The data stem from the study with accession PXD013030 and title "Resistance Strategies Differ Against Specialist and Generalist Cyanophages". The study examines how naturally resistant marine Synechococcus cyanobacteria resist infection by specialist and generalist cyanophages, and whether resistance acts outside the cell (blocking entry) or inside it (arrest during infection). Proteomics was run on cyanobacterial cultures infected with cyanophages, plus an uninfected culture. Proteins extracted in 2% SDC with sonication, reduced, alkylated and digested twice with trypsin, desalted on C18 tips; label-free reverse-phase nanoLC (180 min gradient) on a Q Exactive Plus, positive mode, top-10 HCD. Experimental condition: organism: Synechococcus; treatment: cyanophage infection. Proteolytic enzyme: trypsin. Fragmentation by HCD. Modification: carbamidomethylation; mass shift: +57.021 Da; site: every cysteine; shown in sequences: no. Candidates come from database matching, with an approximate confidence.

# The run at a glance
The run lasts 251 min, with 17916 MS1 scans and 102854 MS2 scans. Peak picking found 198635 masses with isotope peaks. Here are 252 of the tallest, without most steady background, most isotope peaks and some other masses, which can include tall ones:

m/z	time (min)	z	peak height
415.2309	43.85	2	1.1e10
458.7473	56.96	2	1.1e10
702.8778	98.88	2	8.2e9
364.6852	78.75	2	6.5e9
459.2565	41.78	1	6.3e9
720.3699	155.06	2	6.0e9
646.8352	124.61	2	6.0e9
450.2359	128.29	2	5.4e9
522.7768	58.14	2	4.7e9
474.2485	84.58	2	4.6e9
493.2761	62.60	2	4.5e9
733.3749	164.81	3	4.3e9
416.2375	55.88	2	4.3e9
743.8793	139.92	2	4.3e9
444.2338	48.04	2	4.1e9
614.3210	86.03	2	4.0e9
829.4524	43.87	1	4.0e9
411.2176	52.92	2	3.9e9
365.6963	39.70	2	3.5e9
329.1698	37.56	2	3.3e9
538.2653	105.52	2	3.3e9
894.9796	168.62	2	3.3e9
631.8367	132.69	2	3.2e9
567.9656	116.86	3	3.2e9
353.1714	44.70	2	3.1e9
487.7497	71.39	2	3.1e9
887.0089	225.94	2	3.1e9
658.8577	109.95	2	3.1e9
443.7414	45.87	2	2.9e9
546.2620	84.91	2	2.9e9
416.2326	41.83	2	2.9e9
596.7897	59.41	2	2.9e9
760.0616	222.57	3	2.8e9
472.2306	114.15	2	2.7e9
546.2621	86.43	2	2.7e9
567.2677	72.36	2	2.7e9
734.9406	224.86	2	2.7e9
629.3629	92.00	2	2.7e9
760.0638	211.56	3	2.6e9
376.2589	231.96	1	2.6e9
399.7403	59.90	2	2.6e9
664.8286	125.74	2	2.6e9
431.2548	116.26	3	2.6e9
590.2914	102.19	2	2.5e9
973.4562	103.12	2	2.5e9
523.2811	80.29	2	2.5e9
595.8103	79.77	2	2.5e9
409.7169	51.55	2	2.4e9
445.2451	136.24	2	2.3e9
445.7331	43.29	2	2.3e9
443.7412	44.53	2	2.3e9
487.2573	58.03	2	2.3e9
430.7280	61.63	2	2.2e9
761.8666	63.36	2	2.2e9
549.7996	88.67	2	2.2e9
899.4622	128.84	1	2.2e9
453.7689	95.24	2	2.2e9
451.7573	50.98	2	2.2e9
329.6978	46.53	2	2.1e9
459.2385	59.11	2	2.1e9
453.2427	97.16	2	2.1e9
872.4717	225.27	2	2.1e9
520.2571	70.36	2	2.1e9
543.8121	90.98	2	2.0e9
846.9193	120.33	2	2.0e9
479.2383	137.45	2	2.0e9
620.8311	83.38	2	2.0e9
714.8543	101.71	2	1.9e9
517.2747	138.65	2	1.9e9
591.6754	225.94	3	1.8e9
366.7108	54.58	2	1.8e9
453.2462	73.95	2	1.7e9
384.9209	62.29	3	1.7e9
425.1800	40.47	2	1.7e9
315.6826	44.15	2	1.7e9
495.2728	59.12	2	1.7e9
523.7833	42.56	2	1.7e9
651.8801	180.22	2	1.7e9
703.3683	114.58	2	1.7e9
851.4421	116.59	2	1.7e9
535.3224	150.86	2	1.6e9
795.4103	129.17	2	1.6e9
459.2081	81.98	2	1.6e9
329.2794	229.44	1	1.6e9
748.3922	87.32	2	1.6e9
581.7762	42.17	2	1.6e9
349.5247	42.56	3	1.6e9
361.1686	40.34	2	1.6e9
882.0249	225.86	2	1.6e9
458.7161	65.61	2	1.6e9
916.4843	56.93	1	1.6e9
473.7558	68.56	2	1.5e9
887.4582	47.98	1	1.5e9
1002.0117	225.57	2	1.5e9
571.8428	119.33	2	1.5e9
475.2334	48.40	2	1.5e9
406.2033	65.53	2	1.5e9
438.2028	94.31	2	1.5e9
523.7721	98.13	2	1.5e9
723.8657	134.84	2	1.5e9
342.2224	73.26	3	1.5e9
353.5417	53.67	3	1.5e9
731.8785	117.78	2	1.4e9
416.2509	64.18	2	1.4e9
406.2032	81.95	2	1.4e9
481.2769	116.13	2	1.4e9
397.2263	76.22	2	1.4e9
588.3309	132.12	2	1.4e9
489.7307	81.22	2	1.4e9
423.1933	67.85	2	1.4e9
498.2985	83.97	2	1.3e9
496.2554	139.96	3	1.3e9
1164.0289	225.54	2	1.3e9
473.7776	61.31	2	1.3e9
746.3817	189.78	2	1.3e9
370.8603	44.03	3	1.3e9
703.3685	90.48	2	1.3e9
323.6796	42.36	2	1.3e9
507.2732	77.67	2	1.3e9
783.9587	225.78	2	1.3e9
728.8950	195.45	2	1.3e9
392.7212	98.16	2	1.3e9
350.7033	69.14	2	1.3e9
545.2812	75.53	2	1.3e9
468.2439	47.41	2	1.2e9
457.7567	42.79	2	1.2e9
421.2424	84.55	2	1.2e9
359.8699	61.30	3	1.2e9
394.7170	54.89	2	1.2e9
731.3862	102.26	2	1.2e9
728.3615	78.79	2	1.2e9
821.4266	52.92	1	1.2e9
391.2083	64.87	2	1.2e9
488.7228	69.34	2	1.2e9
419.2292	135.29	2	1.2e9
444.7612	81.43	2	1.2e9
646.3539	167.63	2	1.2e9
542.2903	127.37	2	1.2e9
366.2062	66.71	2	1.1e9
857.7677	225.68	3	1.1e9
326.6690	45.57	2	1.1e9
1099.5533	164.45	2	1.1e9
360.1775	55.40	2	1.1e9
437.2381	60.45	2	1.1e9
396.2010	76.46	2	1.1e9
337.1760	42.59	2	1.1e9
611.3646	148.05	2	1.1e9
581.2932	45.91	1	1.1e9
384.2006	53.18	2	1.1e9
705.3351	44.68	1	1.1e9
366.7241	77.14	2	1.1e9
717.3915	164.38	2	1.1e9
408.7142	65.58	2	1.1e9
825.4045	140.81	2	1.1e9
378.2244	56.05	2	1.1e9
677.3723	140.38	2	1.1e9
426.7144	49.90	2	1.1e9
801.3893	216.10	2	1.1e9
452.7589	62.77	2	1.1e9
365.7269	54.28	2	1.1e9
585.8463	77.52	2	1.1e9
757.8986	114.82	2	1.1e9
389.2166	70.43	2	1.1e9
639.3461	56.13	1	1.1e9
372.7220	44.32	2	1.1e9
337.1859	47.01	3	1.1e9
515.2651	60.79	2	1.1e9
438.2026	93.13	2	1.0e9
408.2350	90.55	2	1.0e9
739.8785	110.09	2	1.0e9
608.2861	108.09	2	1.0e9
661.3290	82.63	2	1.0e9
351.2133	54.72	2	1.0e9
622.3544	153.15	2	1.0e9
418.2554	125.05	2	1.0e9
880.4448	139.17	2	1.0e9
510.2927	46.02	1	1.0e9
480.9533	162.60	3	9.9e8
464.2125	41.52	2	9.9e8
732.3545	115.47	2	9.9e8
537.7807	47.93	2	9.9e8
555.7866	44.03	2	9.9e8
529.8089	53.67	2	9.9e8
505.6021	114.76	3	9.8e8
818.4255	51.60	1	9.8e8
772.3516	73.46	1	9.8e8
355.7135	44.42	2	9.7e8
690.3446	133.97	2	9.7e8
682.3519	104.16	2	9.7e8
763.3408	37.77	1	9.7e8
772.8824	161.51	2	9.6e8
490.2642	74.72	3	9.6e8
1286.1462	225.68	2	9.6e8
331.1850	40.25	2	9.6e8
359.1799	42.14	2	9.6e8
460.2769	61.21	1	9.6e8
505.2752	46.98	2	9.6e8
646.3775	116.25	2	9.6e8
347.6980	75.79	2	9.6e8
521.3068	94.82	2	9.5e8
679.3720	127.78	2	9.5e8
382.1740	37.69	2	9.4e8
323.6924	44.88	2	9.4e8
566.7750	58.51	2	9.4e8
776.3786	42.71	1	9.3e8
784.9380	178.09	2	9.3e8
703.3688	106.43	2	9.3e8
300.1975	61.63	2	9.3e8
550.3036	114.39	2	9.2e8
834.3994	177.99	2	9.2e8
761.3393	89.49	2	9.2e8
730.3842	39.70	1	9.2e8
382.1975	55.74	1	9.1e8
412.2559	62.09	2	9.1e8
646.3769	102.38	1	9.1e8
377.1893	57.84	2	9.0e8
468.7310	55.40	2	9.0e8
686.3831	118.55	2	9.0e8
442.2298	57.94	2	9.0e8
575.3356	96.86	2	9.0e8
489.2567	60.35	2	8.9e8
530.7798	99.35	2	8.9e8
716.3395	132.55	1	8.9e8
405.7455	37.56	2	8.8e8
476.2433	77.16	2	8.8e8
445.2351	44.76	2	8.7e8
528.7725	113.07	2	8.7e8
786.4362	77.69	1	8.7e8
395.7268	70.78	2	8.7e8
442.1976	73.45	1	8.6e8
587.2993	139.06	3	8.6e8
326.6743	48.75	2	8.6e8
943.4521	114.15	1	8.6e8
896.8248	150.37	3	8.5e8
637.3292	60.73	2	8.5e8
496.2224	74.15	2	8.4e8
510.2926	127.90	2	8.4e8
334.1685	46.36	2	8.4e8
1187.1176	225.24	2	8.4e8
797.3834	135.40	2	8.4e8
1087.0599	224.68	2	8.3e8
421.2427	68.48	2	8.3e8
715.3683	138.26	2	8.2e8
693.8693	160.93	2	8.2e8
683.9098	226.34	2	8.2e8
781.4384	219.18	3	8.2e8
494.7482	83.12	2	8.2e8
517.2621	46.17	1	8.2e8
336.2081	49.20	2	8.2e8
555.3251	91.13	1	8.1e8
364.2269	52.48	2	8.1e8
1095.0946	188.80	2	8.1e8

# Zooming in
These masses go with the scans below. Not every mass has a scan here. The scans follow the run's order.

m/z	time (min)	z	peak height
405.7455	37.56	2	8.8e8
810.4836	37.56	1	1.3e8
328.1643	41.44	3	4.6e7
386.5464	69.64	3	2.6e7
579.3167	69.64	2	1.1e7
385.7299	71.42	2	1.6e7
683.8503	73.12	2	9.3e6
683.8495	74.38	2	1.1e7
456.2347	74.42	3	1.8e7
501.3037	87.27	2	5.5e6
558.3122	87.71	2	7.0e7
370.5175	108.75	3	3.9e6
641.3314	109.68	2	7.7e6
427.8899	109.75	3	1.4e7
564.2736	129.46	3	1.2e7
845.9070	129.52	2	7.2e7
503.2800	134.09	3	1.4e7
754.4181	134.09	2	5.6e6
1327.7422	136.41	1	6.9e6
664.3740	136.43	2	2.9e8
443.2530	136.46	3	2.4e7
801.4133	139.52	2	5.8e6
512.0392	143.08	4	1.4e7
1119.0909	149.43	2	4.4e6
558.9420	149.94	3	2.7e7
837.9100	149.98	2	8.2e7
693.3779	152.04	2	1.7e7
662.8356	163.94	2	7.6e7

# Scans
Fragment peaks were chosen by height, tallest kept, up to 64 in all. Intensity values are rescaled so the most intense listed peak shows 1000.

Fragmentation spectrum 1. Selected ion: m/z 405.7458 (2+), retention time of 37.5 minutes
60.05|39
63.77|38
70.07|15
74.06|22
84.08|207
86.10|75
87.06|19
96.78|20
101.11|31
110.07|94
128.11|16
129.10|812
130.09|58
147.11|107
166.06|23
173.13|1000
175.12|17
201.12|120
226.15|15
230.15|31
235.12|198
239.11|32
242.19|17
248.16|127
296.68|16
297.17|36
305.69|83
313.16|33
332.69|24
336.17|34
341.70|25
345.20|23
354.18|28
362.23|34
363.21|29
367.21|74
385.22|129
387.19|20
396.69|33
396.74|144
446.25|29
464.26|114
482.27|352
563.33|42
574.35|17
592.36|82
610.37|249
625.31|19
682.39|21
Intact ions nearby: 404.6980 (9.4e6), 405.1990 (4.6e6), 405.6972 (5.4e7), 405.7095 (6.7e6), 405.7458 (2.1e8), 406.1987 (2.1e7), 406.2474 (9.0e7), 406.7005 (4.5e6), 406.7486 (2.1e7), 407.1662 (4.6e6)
Annotated peaks:
147.11,y1
248.16,y2
385.22,y3
482.27,y4
610.37,y5
305.69,y5++
362.23,y6++
201.12,b2
563.33,b5
332.69,b6++
129.10,y1-H2O
130.09,y1-NH3
230.15,y2-H2O
367.21,y3-H2O
464.26,y4-H2O
592.36,y5-H2O
296.68,y5-H2O++
297.17,y5-NH3++
60.05,a1
173.13,a2
396.74,precursor-H2O++
226.15,KP internal
235.12,PH internal
239.11,HT internal
242.19,IK internal
336.17,PHT internal
363.21,KPH internal
70.07,P immonium
74.06,T immonium
84.08,K-NH3 immonium
86.10,L/I immonium
101.11,K immonium
110.07,H immonium
Best candidate: SIKPHTK 99%

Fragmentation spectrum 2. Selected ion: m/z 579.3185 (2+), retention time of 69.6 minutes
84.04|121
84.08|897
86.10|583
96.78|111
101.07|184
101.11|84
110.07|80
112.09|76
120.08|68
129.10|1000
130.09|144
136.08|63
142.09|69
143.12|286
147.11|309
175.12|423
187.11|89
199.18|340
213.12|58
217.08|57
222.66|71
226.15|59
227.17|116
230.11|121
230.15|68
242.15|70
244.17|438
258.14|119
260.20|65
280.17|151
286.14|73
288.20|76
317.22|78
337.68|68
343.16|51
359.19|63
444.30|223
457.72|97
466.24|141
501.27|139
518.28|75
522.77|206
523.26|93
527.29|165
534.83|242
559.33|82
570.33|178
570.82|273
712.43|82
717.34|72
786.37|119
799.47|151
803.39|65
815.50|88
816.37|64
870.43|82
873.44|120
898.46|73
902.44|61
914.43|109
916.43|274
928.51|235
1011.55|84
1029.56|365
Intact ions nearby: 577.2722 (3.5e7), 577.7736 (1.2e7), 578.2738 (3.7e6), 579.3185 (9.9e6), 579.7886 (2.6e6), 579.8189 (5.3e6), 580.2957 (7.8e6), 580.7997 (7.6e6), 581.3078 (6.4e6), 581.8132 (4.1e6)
Annotated peaks:
175.12,y1
288.20,y2
444.30,y3
559.33,y4
280.17,y4++
337.68,y5++
466.24,y7++
522.77,y8++
227.17,b2
870.43,b7
786.37,y6-NH3
914.43,y7-NH3
457.72,y7-NH3++
199.18,a2
84.04,E-H2O immonium
86.10,L/I immonium
101.07,Q immonium
112.09,R-NH3 immonium
Best candidate: LLQEDDRIR 99%

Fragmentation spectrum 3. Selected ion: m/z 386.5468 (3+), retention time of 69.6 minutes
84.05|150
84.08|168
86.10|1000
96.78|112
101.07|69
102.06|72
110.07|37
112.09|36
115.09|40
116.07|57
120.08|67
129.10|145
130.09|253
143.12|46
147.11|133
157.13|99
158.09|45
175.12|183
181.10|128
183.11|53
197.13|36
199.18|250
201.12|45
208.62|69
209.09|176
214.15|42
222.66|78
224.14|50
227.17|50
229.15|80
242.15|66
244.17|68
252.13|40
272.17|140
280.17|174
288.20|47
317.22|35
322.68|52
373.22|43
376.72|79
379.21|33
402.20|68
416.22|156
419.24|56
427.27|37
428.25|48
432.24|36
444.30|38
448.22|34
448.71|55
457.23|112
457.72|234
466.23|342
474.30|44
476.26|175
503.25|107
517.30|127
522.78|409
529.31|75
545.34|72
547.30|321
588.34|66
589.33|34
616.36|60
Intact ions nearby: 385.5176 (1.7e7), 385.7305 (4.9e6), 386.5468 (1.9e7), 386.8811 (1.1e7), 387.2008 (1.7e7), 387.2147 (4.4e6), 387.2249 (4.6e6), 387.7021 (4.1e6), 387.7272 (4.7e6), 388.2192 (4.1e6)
Same neutral mass as scan 2, in a different charge state and at about the same time. The peaks in common include scan 2's b2, y1, y2, y3, y4++, y7++ and y8++.
Annotated peaks:
175.12,y1
288.20,y2
444.30,y3
222.66,y3++
280.17,y4++
402.20,y6++
466.23,y7++
522.78,y8++
227.17,b2
158.09,y1-NH3
457.23,y7-H2O++
457.72,y7-NH3++
199.18,a2
214.15,LQ-CO internal
242.15,LQ internal
84.05,E-H2O immonium
86.10,L/I immonium
101.07,Q immonium
102.06,E immonium
112.09,R-NH3 immonium
Best candidate: LLQEDDRIR 99%

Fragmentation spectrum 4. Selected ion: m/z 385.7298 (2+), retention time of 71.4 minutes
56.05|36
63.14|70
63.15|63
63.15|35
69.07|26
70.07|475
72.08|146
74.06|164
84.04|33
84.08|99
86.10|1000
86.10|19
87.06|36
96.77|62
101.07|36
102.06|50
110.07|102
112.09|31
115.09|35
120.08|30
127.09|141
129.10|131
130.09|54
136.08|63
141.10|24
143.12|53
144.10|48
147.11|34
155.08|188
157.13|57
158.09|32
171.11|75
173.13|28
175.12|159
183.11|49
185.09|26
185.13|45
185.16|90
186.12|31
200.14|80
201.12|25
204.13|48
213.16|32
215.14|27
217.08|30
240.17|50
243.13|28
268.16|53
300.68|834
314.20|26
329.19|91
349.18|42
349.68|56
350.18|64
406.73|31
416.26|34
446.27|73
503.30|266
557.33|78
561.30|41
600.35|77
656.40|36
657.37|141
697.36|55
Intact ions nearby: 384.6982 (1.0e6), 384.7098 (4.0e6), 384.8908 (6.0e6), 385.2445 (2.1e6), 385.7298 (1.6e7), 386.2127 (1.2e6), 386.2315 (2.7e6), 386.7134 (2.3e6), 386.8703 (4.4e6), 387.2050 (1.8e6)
Annotated peaks:
175.12,y1
446.27,y4
503.30,y5
600.35,y6
300.68,y6++
657.37,y7
329.19,y7++
171.11,b2
268.16,b3
158.09,y1-NH3
143.12,a2
240.17,a3
127.09,GP-CO internal
155.08,GP internal
215.14,LT internal
70.07,P immonium
74.06,T immonium
86.10,L/I immonium
112.09,R-NH3 immonium
Best candidate: LGPGGLTR 95%

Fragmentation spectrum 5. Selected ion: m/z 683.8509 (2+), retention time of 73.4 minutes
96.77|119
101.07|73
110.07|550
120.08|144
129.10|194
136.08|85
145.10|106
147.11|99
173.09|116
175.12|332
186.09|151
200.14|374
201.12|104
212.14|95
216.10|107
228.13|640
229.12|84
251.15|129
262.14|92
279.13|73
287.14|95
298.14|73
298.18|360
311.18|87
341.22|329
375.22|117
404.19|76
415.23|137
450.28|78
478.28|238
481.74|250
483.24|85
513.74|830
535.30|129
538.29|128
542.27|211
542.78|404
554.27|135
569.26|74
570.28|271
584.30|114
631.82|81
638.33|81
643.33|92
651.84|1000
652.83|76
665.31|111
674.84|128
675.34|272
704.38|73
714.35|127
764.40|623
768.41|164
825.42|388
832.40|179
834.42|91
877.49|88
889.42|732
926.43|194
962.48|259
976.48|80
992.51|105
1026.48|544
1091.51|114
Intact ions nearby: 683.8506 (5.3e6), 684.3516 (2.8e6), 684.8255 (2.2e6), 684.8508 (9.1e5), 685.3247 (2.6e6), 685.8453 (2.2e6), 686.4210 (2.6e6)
Annotated peaks:
175.12,y1
832.40,y7
889.42,y8
1026.48,y9
513.74,y9++
570.28,y10++
228.13,b2
341.22,b3
478.28,b4
535.30,b5
825.42,y8-CH4SO
962.48,y9-CH4SO
481.74,y9-CH4SO++
538.29,y10-CH4SO++
200.14,a2
450.28,a4
674.84,precursor-H2O++
675.34,precursor-NH3++
201.12,EV-CO internal
229.12,EV internal
251.15,LH internal
101.07,Q immonium
110.07,H immonium
Best candidate: NLLHGPM(+15.99)QEVGR 65%

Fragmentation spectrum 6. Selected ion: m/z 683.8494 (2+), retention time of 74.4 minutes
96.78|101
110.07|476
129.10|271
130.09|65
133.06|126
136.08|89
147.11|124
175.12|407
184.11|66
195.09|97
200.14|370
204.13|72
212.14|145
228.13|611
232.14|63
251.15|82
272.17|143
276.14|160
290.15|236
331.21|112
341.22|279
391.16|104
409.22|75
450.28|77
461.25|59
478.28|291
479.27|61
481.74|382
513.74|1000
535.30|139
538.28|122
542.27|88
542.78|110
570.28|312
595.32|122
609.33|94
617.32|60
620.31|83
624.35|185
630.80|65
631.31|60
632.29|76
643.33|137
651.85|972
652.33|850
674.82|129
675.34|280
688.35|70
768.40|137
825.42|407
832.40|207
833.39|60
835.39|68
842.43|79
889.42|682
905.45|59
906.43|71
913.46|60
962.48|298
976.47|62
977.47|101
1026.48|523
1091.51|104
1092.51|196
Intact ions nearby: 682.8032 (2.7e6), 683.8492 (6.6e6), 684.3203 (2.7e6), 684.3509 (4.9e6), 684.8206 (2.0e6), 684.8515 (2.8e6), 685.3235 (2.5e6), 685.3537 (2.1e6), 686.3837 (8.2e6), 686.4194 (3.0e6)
Annotated peaks:
175.12,y1
232.14,y2
331.21,y3
832.40,y7
889.42,y8
1026.48,y9
513.74,y9++
570.28,y10++
228.13,b2
341.22,b3
478.28,b4
535.30,b5
768.40,y7-CH4SO
825.42,y8-CH4SO
962.48,y9-CH4SO
481.74,y9-CH4SO++
538.28,y10-CH4SO++
200.14,a2
651.85,precursor-CH4SO++
675.34,precursor-NH3++
195.09,HG internal
251.15,LH internal
110.07,H immonium
Best candidate: NLLHGPM(+15.99)QEVGR 90%

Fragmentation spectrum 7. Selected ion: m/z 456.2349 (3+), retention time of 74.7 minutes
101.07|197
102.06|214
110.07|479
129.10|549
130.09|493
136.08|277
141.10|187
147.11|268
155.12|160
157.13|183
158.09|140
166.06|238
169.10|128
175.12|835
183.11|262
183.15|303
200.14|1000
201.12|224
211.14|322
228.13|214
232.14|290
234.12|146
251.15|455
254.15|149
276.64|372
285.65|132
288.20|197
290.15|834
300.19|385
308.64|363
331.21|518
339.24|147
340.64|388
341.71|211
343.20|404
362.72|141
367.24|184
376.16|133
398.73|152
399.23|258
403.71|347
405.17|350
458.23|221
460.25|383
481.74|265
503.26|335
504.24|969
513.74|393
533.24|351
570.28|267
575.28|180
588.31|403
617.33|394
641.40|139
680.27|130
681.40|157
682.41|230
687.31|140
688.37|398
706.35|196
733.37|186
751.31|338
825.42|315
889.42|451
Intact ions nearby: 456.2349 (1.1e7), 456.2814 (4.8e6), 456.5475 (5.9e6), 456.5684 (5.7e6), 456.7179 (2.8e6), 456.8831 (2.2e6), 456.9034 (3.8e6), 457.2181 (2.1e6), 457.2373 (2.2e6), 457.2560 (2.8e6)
Same neutral mass as scan 6, in a different charge state and at about the same time. Shared peaks include that scan's b2, y1, y2, y3, y8, y9++ and y10++.
Annotated peaks:
175.12,y1
232.14,y2
331.21,y3
460.25,y4
588.31,y5
889.42,y8
513.74,y9++
570.28,y10++
228.13,b2
158.09,y1-NH3
285.65,y5-H2O++
825.42,y8-CH4SO
481.74,y9-CH4SO++
200.14,a2
101.07,Q immonium
102.06,E immonium
110.07,H immonium
Best candidate: NLLHGPM(+15.99)QEVGR 90%

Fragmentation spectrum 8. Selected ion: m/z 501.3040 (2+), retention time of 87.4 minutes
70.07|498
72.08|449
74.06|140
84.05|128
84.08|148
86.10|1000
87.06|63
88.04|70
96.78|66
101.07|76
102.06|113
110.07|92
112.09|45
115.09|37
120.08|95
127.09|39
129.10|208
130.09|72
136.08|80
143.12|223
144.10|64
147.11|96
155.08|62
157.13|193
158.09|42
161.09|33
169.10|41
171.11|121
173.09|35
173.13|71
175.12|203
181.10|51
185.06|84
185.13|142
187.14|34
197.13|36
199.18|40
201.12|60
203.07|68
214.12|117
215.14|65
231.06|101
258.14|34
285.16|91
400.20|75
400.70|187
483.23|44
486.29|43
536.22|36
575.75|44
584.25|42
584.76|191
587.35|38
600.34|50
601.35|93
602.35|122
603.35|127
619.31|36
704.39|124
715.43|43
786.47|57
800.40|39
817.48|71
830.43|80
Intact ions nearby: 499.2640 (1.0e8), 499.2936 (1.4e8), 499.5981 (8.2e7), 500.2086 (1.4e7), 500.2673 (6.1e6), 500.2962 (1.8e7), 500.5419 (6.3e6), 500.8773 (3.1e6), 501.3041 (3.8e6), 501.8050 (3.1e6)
Annotated peaks:
147.11,y1
603.35,y6
704.39,y7
817.48,y8
185.13,b2
486.29,b5
129.10,y1-H2O
130.09,y1-NH3
258.14,y2-NH3
157.13,a2
72.08,V immonium
74.06,T immonium
84.05,Q-NH3 immonium
84.08,K-NH3 immonium
86.10,L/I immonium
101.07,Q immonium
Best candidate: ALITSVAAQK 99%

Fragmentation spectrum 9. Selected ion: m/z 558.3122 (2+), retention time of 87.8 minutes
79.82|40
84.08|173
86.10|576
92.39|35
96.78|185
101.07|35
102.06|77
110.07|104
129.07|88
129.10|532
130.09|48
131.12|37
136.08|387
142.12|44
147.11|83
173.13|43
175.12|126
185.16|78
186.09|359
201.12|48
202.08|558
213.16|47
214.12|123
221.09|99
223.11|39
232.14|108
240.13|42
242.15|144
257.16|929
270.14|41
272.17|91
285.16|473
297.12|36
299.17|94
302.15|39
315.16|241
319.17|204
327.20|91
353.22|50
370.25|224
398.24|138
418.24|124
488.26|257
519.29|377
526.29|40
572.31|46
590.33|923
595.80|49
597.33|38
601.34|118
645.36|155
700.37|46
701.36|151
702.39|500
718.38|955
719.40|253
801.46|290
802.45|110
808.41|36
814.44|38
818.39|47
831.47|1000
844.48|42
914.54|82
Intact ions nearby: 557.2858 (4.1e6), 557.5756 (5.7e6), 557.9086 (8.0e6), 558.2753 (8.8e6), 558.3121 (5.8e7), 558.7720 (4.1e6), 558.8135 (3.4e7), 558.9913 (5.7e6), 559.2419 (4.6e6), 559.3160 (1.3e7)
Annotated peaks:
175.12,y1
488.26,y4
601.34,y5
702.39,y6
801.46,y7
914.54,y8
202.08,b2
315.16,b3
299.17,LGQ internal
327.20,NLV internal
86.10,L/I immonium
101.07,Q immonium
Best candidate: SNLVTLGQQR 50% or SNIVTLGQQR 50%
I/L variants: identical fragment masses.

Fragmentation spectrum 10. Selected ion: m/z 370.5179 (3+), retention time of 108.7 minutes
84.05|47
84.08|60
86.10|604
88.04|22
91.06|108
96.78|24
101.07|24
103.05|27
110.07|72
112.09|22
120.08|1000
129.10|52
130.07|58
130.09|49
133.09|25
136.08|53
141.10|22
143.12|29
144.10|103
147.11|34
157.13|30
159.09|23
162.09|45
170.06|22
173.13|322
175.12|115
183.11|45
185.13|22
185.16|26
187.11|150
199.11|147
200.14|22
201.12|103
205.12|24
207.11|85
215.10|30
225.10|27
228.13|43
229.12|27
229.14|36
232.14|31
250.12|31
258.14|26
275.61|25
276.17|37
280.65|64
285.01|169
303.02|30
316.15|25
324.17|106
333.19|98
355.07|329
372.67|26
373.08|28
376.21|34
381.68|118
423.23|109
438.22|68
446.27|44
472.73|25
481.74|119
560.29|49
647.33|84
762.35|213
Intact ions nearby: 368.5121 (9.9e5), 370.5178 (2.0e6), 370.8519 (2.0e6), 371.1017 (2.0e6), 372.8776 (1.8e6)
Annotated peaks:
175.12,y1
276.17,y2
423.23,y3
560.29,y4
280.65,y4++
647.33,y5
324.17,y5++
762.35,y6
381.68,y6++
438.22,y7++
481.74,y8++
372.67,y6-H2O++
472.73,y8-H2O++
207.11,a2
173.13,SI-CO internal
183.11,SI-H2O internal
201.12,SI internal
225.10,SH internal
229.12,ID internal
316.15,SID internal
86.10,L/I immonium
88.04,D immonium
110.07,H immonium
112.09,R-NH3 immonium
120.08,F immonium
Best candidate: FSIDSHFTR 99%

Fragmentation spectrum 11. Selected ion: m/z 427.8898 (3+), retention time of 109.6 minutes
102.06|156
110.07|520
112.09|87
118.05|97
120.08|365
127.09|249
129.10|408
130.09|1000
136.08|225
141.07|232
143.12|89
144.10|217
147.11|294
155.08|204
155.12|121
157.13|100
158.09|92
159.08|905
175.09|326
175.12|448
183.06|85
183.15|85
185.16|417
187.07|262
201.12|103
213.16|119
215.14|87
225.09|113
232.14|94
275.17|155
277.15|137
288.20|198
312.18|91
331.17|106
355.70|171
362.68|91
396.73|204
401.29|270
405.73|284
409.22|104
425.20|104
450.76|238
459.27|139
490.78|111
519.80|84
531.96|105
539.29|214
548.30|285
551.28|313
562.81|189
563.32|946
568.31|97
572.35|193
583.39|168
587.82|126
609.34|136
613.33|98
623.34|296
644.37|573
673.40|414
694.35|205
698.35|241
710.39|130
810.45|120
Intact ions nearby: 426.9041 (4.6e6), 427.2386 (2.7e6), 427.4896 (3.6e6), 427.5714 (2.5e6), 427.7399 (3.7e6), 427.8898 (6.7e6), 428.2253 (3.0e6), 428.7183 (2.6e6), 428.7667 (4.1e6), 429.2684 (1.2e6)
Annotated peaks:
175.12,y1
232.14,y2
459.27,y4
572.35,y5
673.40,y6
810.45,y7
405.73,y7++
490.78,y9++
548.30,y10++
187.07,b2
158.09,y1-NH3
396.73,y7-H2O++
539.29,y10-H2O++
159.08,a2
409.22,GLHT internal
110.07,H immonium
112.09,R-NH3 immonium
Best candidate: DADGLHTLNLGR 99%

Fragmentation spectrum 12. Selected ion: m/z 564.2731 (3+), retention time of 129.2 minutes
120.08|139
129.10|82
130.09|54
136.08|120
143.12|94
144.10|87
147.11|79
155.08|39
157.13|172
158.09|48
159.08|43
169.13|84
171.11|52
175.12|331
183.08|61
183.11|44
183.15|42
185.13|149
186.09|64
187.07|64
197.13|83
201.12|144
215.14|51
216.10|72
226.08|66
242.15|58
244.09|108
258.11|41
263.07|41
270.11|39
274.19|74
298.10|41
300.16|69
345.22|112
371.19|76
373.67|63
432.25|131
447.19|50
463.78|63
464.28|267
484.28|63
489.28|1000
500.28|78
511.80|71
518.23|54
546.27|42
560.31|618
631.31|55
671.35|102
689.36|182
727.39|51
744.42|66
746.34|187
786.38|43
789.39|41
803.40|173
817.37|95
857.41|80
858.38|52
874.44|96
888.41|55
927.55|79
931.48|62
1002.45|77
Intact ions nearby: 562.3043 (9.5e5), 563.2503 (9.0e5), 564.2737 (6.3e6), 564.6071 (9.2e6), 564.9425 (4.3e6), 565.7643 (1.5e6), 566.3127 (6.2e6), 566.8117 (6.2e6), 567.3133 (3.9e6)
Annotated peaks:
175.12,y1
274.19,y2
345.22,y3
432.25,y4
489.28,y5
560.31,y6
689.36,y7
803.40,y8
874.44,y9
185.13,b2
242.15,b3
371.19,b4
484.28,b5
631.31,b6
746.34,b7
817.37,b8
888.41,b9
1002.45,b10
158.09,y1-NH3
671.35,y7-H2O
786.38,y8-NH3
857.41,y9-NH3
157.13,a2
789.39,a8
143.12,AV-CO internal
159.08,SA internal
171.11,AV internal
186.09,AN internal
187.07,GE internal
216.10,AGS internal
226.08,NE-H2O internal
244.09,NE internal
258.11,AGE internal
263.07,M(+15.99)D internal
300.16,GEL internal
447.19,GELM(+15.99) internal
Best candidate: LAGELM(+15.99)DAANEAGSAVR 99%

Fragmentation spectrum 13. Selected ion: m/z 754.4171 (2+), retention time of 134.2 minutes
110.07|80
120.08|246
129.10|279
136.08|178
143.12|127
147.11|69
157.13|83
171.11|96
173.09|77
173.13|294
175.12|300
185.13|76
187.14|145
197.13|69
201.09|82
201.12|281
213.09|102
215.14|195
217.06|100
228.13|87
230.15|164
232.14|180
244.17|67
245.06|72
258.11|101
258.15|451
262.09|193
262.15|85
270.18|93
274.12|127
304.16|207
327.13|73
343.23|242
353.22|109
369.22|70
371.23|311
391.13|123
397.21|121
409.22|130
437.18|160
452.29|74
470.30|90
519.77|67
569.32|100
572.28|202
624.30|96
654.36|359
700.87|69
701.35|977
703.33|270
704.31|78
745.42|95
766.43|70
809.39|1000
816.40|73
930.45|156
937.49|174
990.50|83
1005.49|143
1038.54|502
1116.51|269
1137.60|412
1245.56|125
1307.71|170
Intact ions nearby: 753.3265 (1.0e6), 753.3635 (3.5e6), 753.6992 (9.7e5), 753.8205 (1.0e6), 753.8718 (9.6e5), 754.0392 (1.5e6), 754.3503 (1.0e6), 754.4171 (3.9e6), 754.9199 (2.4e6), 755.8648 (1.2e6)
Annotated peaks:
175.12,y1
232.14,y2
809.39,y7
937.49,y8
1038.54,y9
519.77,y9++
1137.60,y10
1307.71,y12
654.36,y12++
201.12,b2
258.15,b3
371.23,b4
470.30,b5
353.22,b4-H2O
452.29,b5-H2O
173.13,a2
230.15,a3
343.23,a4
143.12,GI-CO internal
171.11,GI internal
270.18,VGI internal
120.08,F immonium
Best candidate: TVGIVTKPFGFEGR 99%

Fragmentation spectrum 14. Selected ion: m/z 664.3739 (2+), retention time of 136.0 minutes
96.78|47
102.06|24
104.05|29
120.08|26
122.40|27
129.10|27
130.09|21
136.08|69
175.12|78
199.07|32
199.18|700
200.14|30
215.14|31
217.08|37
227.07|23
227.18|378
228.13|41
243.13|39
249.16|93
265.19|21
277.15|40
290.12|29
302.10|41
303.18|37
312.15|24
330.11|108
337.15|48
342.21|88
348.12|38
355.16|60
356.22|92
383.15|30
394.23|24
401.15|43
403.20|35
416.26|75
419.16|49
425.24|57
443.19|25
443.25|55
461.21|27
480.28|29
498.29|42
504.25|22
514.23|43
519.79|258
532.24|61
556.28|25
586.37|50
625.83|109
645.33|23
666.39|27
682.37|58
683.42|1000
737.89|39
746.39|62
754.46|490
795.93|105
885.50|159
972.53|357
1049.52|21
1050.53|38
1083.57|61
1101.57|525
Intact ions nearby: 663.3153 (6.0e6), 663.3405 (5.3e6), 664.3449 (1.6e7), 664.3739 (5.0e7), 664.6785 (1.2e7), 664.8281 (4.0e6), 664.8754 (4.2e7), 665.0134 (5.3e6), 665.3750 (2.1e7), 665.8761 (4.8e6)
Annotated peaks:
175.12,y1
303.18,y2
416.26,y3
586.37,y5
683.42,y6
342.21,y6++
754.46,y7
885.50,y8
972.53,y9
1101.57,y10
227.18,b2
356.22,b3
443.25,b4
645.33,b6
666.39,y6-NH3
1083.57,y10-H2O
425.24,b4-H2O
556.28,b5-H2O
199.18,a2
199.07,ES-H2O internal
215.14,IE-CO internal
217.08,ES internal
243.13,IE internal
290.12,SMA internal
330.11,ESM-H2O internal
348.12,ESM internal
419.16,ESMA internal
461.21,IESM internal
102.06,E immonium
104.05,M immonium
Best candidate: LIESMAPGIIQR 99%

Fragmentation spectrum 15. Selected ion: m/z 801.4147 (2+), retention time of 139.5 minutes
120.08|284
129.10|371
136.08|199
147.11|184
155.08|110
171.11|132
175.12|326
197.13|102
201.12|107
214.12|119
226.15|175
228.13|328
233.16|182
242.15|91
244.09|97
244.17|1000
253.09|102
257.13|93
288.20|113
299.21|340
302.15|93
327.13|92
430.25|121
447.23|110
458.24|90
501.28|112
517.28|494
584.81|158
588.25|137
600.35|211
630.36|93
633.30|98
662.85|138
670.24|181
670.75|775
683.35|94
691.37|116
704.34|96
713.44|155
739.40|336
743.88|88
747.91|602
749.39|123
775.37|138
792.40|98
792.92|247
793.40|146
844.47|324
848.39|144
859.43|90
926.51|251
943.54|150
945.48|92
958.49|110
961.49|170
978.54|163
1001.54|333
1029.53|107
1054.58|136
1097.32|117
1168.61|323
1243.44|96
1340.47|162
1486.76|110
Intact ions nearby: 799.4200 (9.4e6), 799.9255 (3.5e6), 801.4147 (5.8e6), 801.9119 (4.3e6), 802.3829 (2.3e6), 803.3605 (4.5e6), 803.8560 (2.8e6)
Annotated peaks:
175.12,y1
600.35,y6
713.44,y7
844.47,y8
943.54,y9
588.25,b6
926.51,y9-NH3
792.40,precursor-H2O++
Best candidate: IACGADAVMIGSPIAR 40% or LACGADAVMIGSPIAR 40%
I/L variants: identical fragment masses.

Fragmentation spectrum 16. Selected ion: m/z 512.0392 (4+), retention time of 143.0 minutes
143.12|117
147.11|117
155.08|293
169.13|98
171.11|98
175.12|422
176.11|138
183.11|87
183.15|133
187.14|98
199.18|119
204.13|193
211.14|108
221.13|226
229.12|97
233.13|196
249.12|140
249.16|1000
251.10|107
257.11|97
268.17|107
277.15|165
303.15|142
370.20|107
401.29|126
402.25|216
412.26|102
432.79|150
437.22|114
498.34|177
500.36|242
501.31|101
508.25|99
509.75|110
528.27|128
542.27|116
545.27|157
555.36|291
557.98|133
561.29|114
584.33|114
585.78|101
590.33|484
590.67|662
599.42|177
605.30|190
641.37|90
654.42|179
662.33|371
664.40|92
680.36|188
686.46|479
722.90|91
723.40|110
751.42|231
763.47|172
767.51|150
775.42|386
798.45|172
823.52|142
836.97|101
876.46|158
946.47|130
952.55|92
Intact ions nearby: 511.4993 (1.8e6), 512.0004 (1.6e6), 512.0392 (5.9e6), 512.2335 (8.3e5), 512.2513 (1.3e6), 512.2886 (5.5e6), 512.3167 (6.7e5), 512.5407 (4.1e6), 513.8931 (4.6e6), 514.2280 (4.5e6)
Annotated peaks:
175.12,y1
401.29,y3
500.36,y4
599.42,y5
686.46,y6
823.52,y7
412.26,y7++
952.55,y8
722.90,y12++
751.42,y13++
557.98,y15+++
590.33,y16+++
277.15,b2
249.16,a2
268.17,IPG internal
508.25,LQEH internal
590.67,y16+++ isotope
723.40,y12++ isotope
Best candidate: YIPGIGHNLQEHSVVLIR 50% or YIPGIGHNLQEHSVVLLR 50%
I/L variants: identical fragment masses.

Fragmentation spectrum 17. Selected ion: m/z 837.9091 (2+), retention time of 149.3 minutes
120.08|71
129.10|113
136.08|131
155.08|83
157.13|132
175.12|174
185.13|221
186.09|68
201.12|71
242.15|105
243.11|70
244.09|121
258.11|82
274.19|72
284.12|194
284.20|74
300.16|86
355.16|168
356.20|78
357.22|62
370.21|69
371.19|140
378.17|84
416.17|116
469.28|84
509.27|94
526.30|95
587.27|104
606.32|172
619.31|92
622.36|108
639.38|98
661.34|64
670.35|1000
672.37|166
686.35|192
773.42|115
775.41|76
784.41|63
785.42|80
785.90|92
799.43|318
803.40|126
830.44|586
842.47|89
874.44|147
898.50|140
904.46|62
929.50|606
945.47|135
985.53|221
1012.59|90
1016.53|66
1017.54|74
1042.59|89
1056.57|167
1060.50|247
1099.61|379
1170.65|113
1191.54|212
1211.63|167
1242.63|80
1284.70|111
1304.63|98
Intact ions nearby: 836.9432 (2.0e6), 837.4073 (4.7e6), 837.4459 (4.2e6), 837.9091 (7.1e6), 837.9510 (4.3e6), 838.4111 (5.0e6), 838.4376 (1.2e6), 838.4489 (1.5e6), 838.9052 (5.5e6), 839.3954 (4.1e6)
Relative to scan 12, the neutral mass is about 15.99 Da lighter. Recurring here: scan 12's b2, b3, b4, y1, y2, y8 and y9.
Annotated peaks:
175.12,y1
274.19,y2
803.40,y8
874.44,y9
945.47,y10
1060.50,y11
1191.54,y12
1304.63,y13
185.13,b2
242.15,b3
371.19,b4
587.27,y12-H2O++
157.13,a2
Best candidate: LAGELMDAANEAGSAVR 99%

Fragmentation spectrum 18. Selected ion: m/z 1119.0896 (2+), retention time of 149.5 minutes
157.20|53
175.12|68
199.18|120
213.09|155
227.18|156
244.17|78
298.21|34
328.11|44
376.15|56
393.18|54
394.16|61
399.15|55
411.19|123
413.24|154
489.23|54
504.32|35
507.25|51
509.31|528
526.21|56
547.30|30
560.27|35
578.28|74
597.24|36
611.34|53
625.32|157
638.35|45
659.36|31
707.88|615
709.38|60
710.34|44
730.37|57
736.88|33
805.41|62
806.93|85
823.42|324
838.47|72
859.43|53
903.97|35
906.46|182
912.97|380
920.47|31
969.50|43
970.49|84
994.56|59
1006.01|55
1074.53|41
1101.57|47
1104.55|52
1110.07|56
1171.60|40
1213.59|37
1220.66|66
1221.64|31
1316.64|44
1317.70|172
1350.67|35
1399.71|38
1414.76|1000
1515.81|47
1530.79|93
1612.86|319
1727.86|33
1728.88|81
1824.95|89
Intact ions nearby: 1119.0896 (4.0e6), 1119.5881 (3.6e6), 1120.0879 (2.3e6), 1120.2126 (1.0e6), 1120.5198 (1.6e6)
Annotated peaks:
244.17,y2
509.31,y5
638.35,y6
838.47,y8
994.56,y10
1220.66,y12
1317.70,y13
659.36,y13++
1414.76,y14
707.88,y14++
1515.81,y15
1612.86,y16
806.93,y16++
1824.95,y18
912.97,y18++
970.49,y19++
1006.01,y20++
227.18,b2
298.21,b3
413.24,b4
625.32,b6
823.42,b8
920.47,b9
1399.71,b14
1728.88,b17
903.97,y18-H2O++
805.41,b8-H2O
199.18,a2
213.09,DP internal
328.11,DPD internal
399.15,ADPD internal
411.19,PDPT internal
Best candidate: LIADPDPTPPPEGVSLEPPAPK 99%

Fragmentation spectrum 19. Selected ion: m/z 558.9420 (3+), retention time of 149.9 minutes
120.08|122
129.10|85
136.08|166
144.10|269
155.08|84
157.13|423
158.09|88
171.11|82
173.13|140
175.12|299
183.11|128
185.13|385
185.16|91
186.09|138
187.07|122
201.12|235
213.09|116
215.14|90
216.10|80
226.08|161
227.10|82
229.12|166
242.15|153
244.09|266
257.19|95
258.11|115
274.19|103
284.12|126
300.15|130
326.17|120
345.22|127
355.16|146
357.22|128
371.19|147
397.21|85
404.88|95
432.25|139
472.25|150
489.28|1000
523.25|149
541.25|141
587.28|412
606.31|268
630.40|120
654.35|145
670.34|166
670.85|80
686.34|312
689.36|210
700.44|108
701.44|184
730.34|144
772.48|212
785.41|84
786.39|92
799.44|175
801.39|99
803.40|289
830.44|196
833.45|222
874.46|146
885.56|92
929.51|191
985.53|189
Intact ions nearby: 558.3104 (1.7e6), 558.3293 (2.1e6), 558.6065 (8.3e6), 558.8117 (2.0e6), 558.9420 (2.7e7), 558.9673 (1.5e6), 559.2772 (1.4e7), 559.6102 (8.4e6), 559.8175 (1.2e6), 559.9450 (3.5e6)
The same neutral mass as scan 17, at another charge. Shared peaks include that scan's b2, b3, b4, y1, y2 and y8.
Annotated peaks:
175.12,y1
274.19,y2
345.22,y3
432.25,y4
489.28,y5
689.36,y7
803.40,y8
185.13,b2
242.15,b3
371.19,b4
730.34,b7
801.39,b8
158.09,y1-NH3
472.25,y5-NH3
587.28,y12-H2O++
157.13,a2
216.10,AGS internal
258.11,AGE internal
300.15,GEL internal
Best candidate: LAGELMDAANEAGSAVR 99%

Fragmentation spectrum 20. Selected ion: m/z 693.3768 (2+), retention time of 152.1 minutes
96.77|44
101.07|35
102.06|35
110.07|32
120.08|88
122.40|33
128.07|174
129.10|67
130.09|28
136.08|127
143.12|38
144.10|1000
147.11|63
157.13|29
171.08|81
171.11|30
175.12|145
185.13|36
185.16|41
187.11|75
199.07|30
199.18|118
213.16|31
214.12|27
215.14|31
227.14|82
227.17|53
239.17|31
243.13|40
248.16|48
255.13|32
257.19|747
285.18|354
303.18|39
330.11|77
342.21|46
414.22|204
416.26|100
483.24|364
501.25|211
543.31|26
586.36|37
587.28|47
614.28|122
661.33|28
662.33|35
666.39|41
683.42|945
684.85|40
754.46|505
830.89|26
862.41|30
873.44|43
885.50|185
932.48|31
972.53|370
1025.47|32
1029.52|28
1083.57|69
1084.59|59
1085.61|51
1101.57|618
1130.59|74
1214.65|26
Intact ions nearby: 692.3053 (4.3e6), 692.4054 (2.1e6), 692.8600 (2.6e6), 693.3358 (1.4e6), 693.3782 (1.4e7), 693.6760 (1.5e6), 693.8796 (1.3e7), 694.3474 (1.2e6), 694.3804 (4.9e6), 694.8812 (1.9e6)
Relative to scan 14, this peptide measures about 58.01 Da heavier. Shared peaks include scan 14's y1, y2, y3, y5, y6, y6++ and y7.
Annotated peaks:
175.12,y1
303.18,y2
416.26,y3
586.36,y5
683.42,y6
342.21,y6++
754.46,y7
1083.57,b10
666.39,y6-NH3
614.28,b5-H2O
101.07,Q immonium
102.06,E immonium
Best candidate: (+42.01)-LIESM(+15.99)APGIIQR 80%

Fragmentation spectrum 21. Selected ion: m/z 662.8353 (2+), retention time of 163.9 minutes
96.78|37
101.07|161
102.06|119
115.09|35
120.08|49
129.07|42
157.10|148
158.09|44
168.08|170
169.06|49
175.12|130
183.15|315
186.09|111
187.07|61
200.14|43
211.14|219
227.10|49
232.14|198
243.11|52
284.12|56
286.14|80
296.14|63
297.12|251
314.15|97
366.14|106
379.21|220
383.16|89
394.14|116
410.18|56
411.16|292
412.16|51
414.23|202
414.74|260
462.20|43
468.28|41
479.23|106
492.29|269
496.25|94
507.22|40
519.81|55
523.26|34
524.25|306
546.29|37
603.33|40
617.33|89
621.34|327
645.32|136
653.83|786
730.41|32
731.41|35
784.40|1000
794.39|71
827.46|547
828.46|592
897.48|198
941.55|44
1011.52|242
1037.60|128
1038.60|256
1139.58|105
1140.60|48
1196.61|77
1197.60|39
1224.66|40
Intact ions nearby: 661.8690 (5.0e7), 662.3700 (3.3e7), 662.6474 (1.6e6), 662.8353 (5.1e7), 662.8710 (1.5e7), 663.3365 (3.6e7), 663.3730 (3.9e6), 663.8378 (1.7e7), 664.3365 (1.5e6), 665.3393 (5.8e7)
Annotated peaks:
175.12,y1
232.14,y2
379.21,y3
492.29,y4
621.34,y5
784.40,y6
897.48,y7
1011.52,y8
1139.58,y9
1196.61,y10
186.09,b2
314.15,b3
603.33,y5-H2O
168.08,b2-H2O
169.06,b2-NH3
296.14,b3-H2O
297.12,b3-NH3
410.18,b4-H2O
411.16,b4-NH3
523.26,b5-H2O
524.25,b5-NH3
101.07,a1
158.09,a2
653.83,precursor-H2O++
243.11,QN internal
102.06,E immonium
120.08,F immonium
Best candidate: QGQNIYELFGR 99%

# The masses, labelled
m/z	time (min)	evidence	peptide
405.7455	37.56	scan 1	SIKPHTK
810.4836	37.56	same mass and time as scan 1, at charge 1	SIKPHTK
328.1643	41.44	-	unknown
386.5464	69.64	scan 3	LLQEDDRIR
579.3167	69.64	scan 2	LLQEDDRIR
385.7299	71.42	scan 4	LGPGGLTR
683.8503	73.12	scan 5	NLLHGPM(+15.99)QEVGR (uncertain)
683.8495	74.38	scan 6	NLLHGPM(+15.99)QEVGR
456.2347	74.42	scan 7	NLLHGPM(+15.99)QEVGR
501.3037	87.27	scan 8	ALITSVAAQK
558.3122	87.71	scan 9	SNLVTLGQQR (I or L uncertain)
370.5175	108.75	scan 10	FSIDSHFTR
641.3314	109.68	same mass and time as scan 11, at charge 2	DADGLHTLNLGR
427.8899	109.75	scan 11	DADGLHTLNLGR
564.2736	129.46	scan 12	LAGELM(+15.99)DAANEAGSAVR
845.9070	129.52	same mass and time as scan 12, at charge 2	LAGELM(+15.99)DAANEAGSAVR
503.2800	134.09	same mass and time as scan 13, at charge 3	TVGIVTKPFGFEGR
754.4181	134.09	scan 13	TVGIVTKPFGFEGR
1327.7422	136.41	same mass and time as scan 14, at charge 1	LIESMAPGIIQR
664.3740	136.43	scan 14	LIESMAPGIIQR
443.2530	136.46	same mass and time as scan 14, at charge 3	LIESMAPGIIQR
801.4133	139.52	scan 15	IACGADAVMIGSPIAR (I or L uncertain)
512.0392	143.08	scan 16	YIPGIGHNLQEHSVVLIR (I or L uncertain)
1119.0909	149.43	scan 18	LIADPDPTPPPEGVSLEPPAPK
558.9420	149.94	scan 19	LAGELMDAANEAGSAVR
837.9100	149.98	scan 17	LAGELMDAANEAGSAVR
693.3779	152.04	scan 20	(+42.01)-LIESM(+15.99)APGIIQR (uncertain)
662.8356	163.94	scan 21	QGQNIYELFGR